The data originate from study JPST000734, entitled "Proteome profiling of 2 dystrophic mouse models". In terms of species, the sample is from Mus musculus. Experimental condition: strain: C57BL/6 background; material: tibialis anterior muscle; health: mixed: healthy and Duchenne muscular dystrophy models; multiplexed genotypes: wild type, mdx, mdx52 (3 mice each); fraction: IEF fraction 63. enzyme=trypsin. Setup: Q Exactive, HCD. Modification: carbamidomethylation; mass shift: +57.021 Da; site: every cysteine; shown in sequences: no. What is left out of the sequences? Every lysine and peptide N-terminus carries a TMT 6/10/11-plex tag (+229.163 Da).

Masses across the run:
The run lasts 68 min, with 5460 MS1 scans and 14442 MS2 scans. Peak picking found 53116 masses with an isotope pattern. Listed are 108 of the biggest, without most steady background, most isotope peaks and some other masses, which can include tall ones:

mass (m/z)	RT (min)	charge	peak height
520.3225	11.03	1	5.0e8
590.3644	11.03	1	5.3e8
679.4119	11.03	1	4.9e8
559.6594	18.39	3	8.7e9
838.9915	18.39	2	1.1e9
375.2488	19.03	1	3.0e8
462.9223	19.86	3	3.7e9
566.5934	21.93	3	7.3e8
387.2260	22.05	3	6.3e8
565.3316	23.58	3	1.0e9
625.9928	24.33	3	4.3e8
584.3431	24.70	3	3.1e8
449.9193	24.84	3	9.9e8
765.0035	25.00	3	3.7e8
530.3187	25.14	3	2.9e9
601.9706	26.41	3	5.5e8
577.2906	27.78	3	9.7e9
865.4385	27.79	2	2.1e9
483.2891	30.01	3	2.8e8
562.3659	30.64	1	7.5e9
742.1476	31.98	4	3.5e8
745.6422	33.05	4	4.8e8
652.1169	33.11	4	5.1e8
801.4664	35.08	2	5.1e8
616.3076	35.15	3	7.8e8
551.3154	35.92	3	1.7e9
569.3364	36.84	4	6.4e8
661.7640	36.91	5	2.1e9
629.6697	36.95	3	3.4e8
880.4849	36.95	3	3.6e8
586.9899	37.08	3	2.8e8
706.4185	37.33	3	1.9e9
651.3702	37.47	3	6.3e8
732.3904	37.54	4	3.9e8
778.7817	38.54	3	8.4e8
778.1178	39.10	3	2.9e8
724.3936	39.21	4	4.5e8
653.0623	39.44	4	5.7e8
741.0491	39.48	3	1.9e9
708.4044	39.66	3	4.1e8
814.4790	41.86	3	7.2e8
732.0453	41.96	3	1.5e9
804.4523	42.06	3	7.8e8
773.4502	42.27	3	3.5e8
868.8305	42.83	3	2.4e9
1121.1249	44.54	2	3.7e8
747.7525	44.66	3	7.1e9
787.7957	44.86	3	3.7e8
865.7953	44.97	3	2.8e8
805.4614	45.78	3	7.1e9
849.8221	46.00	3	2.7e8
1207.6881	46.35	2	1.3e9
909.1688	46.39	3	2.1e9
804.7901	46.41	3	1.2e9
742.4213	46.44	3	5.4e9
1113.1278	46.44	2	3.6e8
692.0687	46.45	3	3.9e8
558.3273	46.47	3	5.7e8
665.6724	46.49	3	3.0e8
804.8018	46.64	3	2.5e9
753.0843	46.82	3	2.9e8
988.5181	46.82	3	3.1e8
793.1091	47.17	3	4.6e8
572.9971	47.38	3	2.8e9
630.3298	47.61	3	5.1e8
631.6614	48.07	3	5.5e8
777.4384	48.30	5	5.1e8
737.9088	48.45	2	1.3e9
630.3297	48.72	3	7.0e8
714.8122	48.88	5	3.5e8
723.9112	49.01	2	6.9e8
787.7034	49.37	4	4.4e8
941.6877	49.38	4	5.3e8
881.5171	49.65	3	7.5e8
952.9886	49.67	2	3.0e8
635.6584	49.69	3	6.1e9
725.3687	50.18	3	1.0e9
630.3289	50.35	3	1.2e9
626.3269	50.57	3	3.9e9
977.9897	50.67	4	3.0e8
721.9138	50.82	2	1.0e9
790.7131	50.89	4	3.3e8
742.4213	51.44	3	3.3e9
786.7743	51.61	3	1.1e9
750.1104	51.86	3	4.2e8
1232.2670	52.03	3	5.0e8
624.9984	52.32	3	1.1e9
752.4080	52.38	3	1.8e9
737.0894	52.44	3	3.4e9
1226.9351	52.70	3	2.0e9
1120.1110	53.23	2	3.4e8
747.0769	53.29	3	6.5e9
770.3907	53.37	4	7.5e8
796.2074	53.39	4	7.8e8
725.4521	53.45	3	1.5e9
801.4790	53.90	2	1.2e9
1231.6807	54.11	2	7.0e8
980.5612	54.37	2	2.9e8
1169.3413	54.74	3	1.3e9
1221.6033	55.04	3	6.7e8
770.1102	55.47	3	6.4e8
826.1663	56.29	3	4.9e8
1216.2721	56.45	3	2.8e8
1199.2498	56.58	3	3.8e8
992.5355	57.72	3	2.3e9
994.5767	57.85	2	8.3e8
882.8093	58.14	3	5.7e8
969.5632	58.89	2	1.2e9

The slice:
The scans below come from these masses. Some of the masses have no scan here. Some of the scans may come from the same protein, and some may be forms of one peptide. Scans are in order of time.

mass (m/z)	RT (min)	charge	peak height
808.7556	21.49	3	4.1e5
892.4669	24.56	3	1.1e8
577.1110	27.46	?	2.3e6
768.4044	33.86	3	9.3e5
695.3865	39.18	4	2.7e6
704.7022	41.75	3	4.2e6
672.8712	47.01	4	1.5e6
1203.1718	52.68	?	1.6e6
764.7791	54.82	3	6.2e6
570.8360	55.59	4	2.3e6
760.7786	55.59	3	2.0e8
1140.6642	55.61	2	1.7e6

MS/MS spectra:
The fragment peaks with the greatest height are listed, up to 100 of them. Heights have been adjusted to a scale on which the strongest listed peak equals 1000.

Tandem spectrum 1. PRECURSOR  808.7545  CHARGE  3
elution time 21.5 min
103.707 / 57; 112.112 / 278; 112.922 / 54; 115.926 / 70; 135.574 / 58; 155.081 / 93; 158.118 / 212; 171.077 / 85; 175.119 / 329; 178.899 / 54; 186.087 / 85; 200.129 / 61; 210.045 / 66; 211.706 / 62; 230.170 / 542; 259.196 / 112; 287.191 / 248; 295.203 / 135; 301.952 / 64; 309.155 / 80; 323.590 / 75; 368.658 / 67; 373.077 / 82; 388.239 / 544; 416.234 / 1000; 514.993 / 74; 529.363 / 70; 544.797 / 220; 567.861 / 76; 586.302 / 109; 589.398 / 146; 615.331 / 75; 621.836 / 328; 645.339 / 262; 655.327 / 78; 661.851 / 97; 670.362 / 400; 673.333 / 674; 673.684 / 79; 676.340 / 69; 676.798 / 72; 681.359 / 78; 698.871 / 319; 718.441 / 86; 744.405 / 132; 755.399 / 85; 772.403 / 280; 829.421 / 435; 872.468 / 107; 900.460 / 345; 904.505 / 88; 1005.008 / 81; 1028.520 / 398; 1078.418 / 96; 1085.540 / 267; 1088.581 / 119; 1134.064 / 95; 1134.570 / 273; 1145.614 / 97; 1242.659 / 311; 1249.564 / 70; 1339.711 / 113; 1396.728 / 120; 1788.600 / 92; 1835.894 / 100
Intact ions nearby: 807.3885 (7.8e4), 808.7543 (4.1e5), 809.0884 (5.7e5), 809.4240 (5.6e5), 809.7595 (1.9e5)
Fragment annotation: 155.081 [int(GP)]; 171.077 [int(P[+15.9949]G)]; 175.119 [y1+]; 186.087 [int(QG)]; 230.170 [tag ion]; 259.196 [a1+]; 287.191 [b1+]; 295.203 [y3++]; 309.155 [int(GPPG)]; 388.239 [a2+]; 416.234 [b2+]; 544.797 [y8++]; 586.302 [b4+]; 589.398 [y3+]; 621.836 [y10++]; 645.339 [a5+]; 655.327 [b5-H2O+]; 661.851 [y11-NH3++]; 670.362 [y11++]; 673.333 [b5+]; 698.871 [y12++]; 718.441 [y4+]; 744.405 [a6+]; 772.403 [b6+]; 829.421 [b7+]; 872.468 [a8+]; 900.460 [b8+]; 904.505 [y6+]; 1005.008 [y19++]; 1028.520 [b9+]; 1085.540 [b10+]; 1088.581 [y8+]; 1145.614 [y9+]; 1242.659 [y10+]; 1339.711 [y11+]; 1396.728 [y12+]
Likeliest peptide: GEP[+15.9949]GSVGAQGPPGPSGEEGKR
How sure: 75%
Runners-up: something unlisted (prob. 25%)
From: Collagen alpha-2(I) chain (Col1a2, Q01149), if the peptide is right

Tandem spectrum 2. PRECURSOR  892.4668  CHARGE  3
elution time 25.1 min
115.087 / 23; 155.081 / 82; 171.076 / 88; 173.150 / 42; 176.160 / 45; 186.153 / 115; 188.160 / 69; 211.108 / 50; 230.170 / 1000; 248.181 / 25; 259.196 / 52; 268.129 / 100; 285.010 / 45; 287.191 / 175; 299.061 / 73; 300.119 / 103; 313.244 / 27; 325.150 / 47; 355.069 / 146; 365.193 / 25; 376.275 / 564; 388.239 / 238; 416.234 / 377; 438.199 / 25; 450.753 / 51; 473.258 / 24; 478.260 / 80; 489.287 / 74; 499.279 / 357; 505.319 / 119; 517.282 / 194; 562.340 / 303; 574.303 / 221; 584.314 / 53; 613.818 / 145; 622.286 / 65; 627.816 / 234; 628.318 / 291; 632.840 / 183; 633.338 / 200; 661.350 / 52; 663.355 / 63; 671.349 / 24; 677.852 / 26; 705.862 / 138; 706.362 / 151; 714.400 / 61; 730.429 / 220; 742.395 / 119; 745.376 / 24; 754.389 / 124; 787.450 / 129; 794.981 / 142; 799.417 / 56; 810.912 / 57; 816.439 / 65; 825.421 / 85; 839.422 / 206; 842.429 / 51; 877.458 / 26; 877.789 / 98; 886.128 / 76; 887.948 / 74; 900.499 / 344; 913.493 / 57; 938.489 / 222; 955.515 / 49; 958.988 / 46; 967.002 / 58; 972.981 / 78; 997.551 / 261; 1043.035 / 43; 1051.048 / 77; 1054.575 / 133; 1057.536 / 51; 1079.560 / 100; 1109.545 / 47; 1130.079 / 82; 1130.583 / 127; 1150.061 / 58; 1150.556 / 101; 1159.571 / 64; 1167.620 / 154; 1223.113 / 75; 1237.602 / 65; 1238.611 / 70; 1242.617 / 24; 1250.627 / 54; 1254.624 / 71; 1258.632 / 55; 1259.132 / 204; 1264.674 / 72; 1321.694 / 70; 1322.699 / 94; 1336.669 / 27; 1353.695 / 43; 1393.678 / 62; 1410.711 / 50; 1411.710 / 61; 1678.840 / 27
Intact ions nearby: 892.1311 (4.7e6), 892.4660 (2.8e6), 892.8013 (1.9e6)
Fragment annotation: -
Likeliest peptide: no confident match

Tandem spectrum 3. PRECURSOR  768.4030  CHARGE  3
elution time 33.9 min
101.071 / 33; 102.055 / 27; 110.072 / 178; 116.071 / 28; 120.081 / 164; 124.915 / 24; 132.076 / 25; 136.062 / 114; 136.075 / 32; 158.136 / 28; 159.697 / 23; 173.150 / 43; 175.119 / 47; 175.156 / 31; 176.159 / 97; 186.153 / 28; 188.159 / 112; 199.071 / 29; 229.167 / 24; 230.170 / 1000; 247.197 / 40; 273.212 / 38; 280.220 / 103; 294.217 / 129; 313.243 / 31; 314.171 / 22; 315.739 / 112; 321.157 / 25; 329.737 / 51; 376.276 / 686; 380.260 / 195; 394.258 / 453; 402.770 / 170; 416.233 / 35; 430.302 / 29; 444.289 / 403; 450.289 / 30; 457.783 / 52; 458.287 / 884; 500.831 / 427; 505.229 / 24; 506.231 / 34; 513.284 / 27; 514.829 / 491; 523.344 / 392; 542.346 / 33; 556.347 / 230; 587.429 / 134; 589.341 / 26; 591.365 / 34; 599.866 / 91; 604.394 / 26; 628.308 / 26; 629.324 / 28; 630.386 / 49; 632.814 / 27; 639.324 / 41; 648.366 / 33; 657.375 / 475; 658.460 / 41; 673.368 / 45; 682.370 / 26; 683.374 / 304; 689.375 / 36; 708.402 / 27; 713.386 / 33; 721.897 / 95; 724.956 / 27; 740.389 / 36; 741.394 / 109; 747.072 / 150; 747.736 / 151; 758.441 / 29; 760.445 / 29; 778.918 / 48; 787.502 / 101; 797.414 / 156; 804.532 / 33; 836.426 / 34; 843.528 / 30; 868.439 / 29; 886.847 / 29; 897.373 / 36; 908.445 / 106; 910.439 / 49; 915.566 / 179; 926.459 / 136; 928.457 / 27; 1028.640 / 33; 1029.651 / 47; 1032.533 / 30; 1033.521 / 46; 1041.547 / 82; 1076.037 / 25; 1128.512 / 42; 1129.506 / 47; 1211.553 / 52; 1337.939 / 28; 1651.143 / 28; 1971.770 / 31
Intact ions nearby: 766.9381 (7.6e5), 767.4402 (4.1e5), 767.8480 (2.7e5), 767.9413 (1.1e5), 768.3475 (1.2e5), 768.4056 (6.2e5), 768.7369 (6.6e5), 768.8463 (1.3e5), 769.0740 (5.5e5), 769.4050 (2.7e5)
Fragment annotation: 101.071 [Q immonium]; 102.055 [E immonium]; 120.081 [F immonium]; 230.170 [tag ion]; 294.217 [b1++]; 329.737 [b2++]; 376.276 [y1+]; 394.258 [b3++]; 458.287 [b4++]; 514.829 [b5++]; 523.344 [y2+]; 587.429 [b1+]; 658.460 [b2+]; 683.374 [y3+]; 689.375 [b8++]; 747.072 [precursor-CH4SO+++]; 787.502 [b3+]; 797.414 [y4+]; 908.445 [y5-H2O+]; 915.566 [b4+]; 926.459 [y5+]; 1028.640 [b5+]; 1128.512 [y7+]; 1129.506 [y7+ 13C]; 1211.553 [y8-CH4SO+]
Likeliest peptide: KAEQLM[+15.9949]SDENCFK
How sure: 99%
From: Paired amphipathic helix protein Sin3a (Sin3a, Q60520)

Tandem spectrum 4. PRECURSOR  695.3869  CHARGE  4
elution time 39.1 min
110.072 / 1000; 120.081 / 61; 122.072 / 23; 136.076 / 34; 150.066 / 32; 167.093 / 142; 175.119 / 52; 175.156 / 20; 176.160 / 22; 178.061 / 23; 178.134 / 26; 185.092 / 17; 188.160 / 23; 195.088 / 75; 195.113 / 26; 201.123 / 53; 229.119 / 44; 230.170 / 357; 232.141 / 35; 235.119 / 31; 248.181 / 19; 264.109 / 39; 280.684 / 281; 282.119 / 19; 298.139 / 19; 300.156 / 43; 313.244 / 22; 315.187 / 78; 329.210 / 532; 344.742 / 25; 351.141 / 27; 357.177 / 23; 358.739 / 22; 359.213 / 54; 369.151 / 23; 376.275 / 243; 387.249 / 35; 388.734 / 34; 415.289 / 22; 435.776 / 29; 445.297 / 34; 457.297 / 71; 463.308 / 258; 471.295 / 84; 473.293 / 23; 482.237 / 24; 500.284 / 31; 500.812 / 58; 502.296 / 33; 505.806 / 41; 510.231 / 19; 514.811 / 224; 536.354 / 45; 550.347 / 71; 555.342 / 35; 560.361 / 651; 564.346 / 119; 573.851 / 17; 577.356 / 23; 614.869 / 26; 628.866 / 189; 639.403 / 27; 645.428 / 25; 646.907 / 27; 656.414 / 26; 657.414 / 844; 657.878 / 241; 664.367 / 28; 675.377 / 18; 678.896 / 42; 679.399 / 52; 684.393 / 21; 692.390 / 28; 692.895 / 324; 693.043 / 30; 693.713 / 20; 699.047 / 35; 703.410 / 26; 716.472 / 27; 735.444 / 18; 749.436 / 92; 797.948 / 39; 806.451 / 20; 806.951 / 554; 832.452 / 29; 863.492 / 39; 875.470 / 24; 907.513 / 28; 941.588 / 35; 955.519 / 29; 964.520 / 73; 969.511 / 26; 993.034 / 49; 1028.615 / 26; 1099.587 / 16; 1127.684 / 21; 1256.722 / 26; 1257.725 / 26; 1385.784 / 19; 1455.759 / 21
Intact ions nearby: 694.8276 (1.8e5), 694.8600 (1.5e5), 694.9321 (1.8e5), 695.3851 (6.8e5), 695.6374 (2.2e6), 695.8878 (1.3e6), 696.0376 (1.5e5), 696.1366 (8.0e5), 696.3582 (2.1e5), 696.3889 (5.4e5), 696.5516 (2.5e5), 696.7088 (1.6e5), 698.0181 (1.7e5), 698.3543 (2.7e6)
Fragment annotation: 110.072 [H immonium]; 167.093 [int(GH-CO)]; 185.092 [int(PS)]; 195.088 [int(GH)]; 195.113 [int(PP)]; 201.123 [int(LS)]; 229.119 [int(VE)]; 230.170 [tag ion]; 235.119 [int(HP)]; 280.684 [y3++]; 300.156 [int(ALD)]; 329.210 [y4++]; 357.177 [int(VEGA)]; 358.739 [b2++]; 359.213 [b1+]; 376.275 [y1+]; 387.249 [b3++]; 388.734 [y5-H2O++]; 415.289 [int(KG)]; 435.776 [b4++]; 445.297 [y2-H2O+]; 463.308 [y2+]; 471.295 [b5++]; 505.806 [b6-H2O++]; 514.811 [b6++]; 555.342 [b7-H2O++]; 560.361 [y3+]; 564.346 [b7++]; 628.866 [b8++]; 639.403 [y4-H2O+]; 657.414 [y4+]; 692.895 [b10++]; 716.472 [b2+]; 749.436 [b11++]; 797.948 [b12-H2O++]; 806.951 [b12++]; 863.492 [b13++]; 941.588 [b5+]; 955.519 [b15-H2O++]; 964.520 [b15++]; 993.034 [b16++]; 1028.615 [b6+]; 1127.684 [b7+]; 1256.722 [b8+]; 1257.725 [b8+ 13C]
Likeliest peptide: EKGPASVEGALDLSDGHPPSK
How sure: 99%
From: Centrosomal protein 43 (Cep43, Q66JX5)

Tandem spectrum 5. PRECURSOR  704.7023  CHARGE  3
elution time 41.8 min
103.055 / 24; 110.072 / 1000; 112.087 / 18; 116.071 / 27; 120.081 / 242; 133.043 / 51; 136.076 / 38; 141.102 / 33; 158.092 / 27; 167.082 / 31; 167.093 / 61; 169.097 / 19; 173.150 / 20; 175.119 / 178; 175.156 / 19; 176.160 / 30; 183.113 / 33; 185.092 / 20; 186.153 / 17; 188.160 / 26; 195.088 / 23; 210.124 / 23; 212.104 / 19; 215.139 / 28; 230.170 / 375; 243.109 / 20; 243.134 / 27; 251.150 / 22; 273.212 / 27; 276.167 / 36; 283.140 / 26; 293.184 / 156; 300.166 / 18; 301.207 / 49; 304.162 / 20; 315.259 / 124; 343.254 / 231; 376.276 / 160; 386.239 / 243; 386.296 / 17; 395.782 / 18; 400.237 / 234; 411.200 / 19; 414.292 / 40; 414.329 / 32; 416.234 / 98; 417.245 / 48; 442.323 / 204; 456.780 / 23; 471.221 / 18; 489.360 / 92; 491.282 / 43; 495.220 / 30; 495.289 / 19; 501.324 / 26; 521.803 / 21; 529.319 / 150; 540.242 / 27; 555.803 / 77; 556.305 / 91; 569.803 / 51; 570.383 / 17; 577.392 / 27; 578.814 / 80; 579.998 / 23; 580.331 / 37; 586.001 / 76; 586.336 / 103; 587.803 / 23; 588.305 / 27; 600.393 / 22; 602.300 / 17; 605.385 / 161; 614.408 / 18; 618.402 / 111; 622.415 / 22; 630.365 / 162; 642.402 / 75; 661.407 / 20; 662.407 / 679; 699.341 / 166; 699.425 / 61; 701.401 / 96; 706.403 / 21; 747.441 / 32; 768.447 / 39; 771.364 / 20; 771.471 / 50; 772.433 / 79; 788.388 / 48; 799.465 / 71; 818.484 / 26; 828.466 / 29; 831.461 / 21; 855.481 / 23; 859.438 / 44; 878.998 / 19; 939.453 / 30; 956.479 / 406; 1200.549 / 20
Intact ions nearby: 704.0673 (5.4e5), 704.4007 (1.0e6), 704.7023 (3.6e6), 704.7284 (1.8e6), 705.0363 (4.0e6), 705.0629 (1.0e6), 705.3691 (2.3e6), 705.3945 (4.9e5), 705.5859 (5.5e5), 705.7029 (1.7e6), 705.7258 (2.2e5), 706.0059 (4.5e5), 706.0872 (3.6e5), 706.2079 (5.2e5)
Fragment annotation: -
Likeliest peptide: not identified

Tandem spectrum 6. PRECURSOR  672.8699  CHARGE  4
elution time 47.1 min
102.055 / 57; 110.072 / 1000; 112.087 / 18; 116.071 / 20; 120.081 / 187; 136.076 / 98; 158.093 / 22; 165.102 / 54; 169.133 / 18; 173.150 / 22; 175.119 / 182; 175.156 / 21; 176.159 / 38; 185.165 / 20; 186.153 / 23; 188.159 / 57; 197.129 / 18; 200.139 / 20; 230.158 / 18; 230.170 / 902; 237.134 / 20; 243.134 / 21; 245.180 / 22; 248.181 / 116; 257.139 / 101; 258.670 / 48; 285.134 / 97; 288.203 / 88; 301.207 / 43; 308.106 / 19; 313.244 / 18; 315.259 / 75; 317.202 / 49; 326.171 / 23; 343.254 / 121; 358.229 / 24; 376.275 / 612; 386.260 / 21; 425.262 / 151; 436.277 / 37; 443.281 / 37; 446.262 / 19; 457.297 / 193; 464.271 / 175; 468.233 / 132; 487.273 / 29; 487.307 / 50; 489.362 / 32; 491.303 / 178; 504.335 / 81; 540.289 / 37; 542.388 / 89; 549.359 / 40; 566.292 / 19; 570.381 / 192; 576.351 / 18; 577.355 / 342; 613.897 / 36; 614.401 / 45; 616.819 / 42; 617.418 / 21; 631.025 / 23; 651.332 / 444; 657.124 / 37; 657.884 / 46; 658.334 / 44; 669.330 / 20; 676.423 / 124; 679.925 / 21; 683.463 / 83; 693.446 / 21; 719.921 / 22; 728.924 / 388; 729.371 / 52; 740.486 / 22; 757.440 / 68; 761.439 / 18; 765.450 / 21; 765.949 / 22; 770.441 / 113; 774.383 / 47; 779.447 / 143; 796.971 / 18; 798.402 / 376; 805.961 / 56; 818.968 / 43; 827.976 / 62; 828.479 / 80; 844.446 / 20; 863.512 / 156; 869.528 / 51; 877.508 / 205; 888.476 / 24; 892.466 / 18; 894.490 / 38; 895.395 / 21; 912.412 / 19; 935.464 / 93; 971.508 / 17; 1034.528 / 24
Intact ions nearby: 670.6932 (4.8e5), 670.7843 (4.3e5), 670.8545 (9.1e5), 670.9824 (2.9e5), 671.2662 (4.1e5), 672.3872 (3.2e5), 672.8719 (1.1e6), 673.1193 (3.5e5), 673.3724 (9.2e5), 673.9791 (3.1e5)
Fragment annotation: 102.055 [E immonium]; 110.072 [H immonium]; 120.081 [F immonium]; 169.133 [int(PV-CO)]; 197.129 [int(PV)]; 230.170 [tag ion]; 237.134 [int(VH)]; 257.139 [int(HF-CO)]; 285.134 [int(HF)]; 308.106 [int(FC)]; 315.259 [a1+]; 326.171 [y3++]; 343.254 [b1+]; 376.275 [y1+]; 457.297 [b2+]; 468.233 [y5++]; 487.307 [int(EK)]; 491.303 [y2+]; 542.388 [a3+]; 566.292 [y7++]; 570.381 [b3+]; 613.897 [b7++]; 614.401 [b7++ 13C]; 616.819 [y8++]; 631.025 [b13+++]; 651.332 [y3+]; 683.463 [b4+]; 719.921 [b9-H2O++]; 728.924 [b9++]; 740.486 [b5+]; 770.441 [b10-H2O++]; 779.447 [b10++]; 798.402 [y4+]; 818.968 [b11-H2O++]; 827.976 [b11++]; 828.479 [b11++ 13C]; 869.528 [b6+]; 877.508 [b12++]; 935.464 [y5+]; 1034.528 [y6+]
Likeliest peptide: INILGEKDDTPVHFCDK
How sure: 99%
From: E3 ubiquitin-protein ligase Hakai (Cbll1, Q9JIY2)

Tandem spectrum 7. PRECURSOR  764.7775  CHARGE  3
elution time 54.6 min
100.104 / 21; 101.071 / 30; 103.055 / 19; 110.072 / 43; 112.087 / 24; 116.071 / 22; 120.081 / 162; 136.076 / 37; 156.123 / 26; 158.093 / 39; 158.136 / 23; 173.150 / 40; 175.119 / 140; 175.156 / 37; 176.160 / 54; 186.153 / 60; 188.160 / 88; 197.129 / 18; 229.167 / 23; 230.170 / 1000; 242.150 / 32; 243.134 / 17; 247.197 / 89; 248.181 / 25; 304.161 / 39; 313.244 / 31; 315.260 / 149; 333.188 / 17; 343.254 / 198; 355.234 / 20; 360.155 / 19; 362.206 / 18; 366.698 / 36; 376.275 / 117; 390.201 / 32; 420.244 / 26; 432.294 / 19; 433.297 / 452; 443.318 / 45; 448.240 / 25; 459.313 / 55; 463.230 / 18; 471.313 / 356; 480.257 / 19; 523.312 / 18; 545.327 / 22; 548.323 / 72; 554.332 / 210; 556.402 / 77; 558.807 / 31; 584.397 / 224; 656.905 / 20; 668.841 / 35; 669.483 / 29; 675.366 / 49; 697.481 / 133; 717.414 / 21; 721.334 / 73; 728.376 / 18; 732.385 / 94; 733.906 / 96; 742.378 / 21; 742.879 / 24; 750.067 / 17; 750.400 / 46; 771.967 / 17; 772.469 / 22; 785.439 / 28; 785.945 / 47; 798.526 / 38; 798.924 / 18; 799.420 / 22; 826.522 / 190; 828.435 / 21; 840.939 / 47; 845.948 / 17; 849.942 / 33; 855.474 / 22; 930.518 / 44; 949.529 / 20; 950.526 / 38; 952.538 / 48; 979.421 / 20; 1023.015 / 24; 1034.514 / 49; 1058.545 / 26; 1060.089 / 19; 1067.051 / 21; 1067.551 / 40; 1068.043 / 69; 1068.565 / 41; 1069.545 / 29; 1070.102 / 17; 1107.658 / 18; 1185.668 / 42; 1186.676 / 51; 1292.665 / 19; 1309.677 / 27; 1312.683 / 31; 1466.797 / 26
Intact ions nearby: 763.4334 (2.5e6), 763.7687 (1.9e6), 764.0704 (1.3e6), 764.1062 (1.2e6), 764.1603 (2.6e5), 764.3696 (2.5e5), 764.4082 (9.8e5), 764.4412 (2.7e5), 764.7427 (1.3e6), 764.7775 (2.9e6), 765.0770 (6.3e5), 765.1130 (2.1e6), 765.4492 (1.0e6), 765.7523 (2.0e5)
Fragment annotation: 101.071 [Q immonium]; 120.081 [F immonium]; 230.170 [tag ion]; 242.150 [int(QL)]; 243.134 [int(LE)]; 315.260 [a1+]; 343.254 [b1+]; 355.234 [int(QLL)]; 360.155 [int(PFD)]; 366.698 [y4-H2O++]; 376.275 [y1+]; 433.297 [y2+]; 443.318 [a2+]; 471.313 [b2+]; 545.327 [y5-H2O++]; 548.323 [y3+]; 554.332 [y5++]; 556.402 [a3+]; 584.397 [b3+]; 669.483 [a4+]; 675.366 [int(DKW[+15.9949])]; 697.481 [b4+]; 717.414 [int(PFDK)]; 732.385 [y4-H2O+]; 733.906 [y8++]; 750.400 [y4+]; 771.967 [b9++]; 772.469 [b9++ 13C]; 798.526 [a5+]; 826.522 [b5+]; 930.518 [b11++]; 1034.514 [int(PFDKW[+15.9949]D)]; 1107.658 [y5+]; 1185.668 [b8+]; 1186.676 [b8+ 13C]; 1466.797 [y8+]
Likeliest peptide: LQLLEPFDKW[+15.9949]DGK
How sure: 90%
From: Aconitate hydratase, mitochondrial (Aco2, Q99KI0)

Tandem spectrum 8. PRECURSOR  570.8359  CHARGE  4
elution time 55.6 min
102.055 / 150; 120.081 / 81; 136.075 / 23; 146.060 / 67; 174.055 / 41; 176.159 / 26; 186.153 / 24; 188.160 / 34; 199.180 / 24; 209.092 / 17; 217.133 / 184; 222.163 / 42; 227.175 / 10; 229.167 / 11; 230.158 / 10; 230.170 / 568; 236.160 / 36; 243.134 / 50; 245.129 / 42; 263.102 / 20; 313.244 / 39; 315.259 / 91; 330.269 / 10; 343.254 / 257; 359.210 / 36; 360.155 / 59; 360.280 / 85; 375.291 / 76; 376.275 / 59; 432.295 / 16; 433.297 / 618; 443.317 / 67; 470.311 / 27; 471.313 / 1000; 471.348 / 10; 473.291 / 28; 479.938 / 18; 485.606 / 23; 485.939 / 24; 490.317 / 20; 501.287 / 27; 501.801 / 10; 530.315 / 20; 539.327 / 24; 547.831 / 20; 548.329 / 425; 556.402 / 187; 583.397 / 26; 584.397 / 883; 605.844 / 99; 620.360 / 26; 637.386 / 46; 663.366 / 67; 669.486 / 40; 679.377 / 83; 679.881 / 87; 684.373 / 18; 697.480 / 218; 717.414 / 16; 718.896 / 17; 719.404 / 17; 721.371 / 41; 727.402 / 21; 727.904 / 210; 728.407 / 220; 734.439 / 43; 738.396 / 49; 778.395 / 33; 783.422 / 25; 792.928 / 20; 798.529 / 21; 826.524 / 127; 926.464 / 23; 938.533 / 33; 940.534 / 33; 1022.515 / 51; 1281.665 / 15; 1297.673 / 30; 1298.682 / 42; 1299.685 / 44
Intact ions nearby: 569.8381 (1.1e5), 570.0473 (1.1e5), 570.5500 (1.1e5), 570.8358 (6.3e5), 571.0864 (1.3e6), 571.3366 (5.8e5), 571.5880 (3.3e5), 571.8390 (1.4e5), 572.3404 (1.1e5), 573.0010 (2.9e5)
Compared with scan 7, this peptide measures about 12.00 Da lighter. Recurring here: that scan's b1+, b2+, b3+, b4+, b5+, y1+, y2+ and y3+. Moved by the same mass, divided by the ion's charge: scan 7's y4+ to 738.396, y8++ to 727.904.
Fragment annotation: 102.055 [E immonium]; 120.081 [F immonium]; 199.180 [int(LL-CO)]; 217.133 [int(PF-CO)]; 227.175 [int(LL)]; 230.170 [tag ion]; 243.134 [int(LE)]; 245.129 [int(PF)]; 263.102 [int(FD)]; 315.259 [a1+]; 343.254 [b1+]; 360.155 [int(PFD)]; 376.275 [y1+]; 433.297 [y2+]; 443.317 [a2+]; 471.313 [b2+]; 473.291 [int(DK)]; 485.606 [y8+++]; 485.939 [y8+++ 13C]; 530.315 [y3-H2O+]; 539.327 [y5-H2O++]; 548.329 [y3+]; 556.402 [a3+]; 584.397 [b3+]; 605.844 [y6++]; 620.360 [int(FDK)]; 663.366 [int(DKW[+3.9949])]; 669.486 [a4+]; 679.377 [y7++]; 679.881 [y7++ 13C]; 697.480 [b4+]; 717.414 [int(PFDK)]; 718.896 [y8-H2O++]; 719.404 [y8-H2O++ 13C]; 721.371 [y4-NH3+]; 727.904 [y8++]; 728.407 [y8++ 13C]; 738.396 [y4+]; 778.395 [int(DKW[+3.9949]D)]; 783.422 [y9-H2O++]; 798.529 [a5+]; 826.524 [b5+]; 1022.515 [int(PFDKW[+3.9949]D)]
Likeliest peptide: LQLLEPFDKW[+3.9949]DGK
How sure: 90%
From: Aconitate hydratase, mitochondrial (Aco2, Q99KI0)

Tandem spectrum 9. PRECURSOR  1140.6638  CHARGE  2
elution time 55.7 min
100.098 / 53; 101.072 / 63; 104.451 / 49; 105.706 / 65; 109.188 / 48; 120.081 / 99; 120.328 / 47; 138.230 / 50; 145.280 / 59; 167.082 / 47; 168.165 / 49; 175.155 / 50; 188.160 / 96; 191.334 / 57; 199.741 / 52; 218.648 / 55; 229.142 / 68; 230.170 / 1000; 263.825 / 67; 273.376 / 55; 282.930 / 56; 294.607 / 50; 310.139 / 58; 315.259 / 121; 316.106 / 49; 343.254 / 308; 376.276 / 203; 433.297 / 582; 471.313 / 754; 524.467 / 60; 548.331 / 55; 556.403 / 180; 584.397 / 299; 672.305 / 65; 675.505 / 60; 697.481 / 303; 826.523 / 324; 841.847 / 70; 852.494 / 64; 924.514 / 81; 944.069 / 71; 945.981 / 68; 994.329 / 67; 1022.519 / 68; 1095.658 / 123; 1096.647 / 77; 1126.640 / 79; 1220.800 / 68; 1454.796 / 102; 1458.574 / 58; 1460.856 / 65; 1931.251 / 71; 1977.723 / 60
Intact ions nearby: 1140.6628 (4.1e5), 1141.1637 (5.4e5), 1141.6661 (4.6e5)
The same neutral mass as scan 8, at another charge and at about the same time. Recurring here: that scan's b1+, b2+, b3+, b4+, b5+, y1+ and y2+.
Fragment annotation: 101.072 [Q immonium]; 120.081 [F immonium]; 230.170 [tag ion]; 315.259 [a1+]; 343.254 [b1+]; 376.276 [y1+]; 433.297 [y2+]; 471.313 [b2+]; 556.403 [a3+]; 584.397 [b3+]; 697.481 [b4+]; 826.523 [b5+]; 924.514 [b11++]; 1022.519 [int(PFDKW[+3.9949]D)]; 1095.658 [y5+]; 1454.796 [y8+]
Likeliest peptide: LQLLEPFDKW[+3.9949]DGK
How sure: 90%
From: Aconitate hydratase, mitochondrial (Aco2, Q99KI0)

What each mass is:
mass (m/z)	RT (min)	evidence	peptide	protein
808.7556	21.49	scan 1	GEP[+15.9949]GSVGAQGPPGPSGEEGKR (uncertain)	Col1a2, if the peptide is right
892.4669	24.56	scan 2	unlabelled	-
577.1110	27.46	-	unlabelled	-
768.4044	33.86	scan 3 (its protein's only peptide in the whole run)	KAEQLM[+15.9949]SDENCFK	Sin3a (rests on one peptide)
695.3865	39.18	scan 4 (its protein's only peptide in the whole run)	EKGPASVEGALDLSDGHPPSK	Cep43 (rests on one peptide)
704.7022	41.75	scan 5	unlabelled	-
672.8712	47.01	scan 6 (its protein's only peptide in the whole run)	INILGEKDDTPVHFCDK	Cbll1 (rests on one peptide)
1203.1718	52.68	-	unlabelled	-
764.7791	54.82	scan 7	LQLLEPFDKW[+15.9949]DGK	Aco2
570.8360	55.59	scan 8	LQLLEPFDKW[+3.9949]DGK	Aco2
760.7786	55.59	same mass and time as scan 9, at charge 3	LQLLEPFDKW[+3.9949]DGK	Aco2
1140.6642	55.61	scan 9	LQLLEPFDKW[+3.9949]DGK	Aco2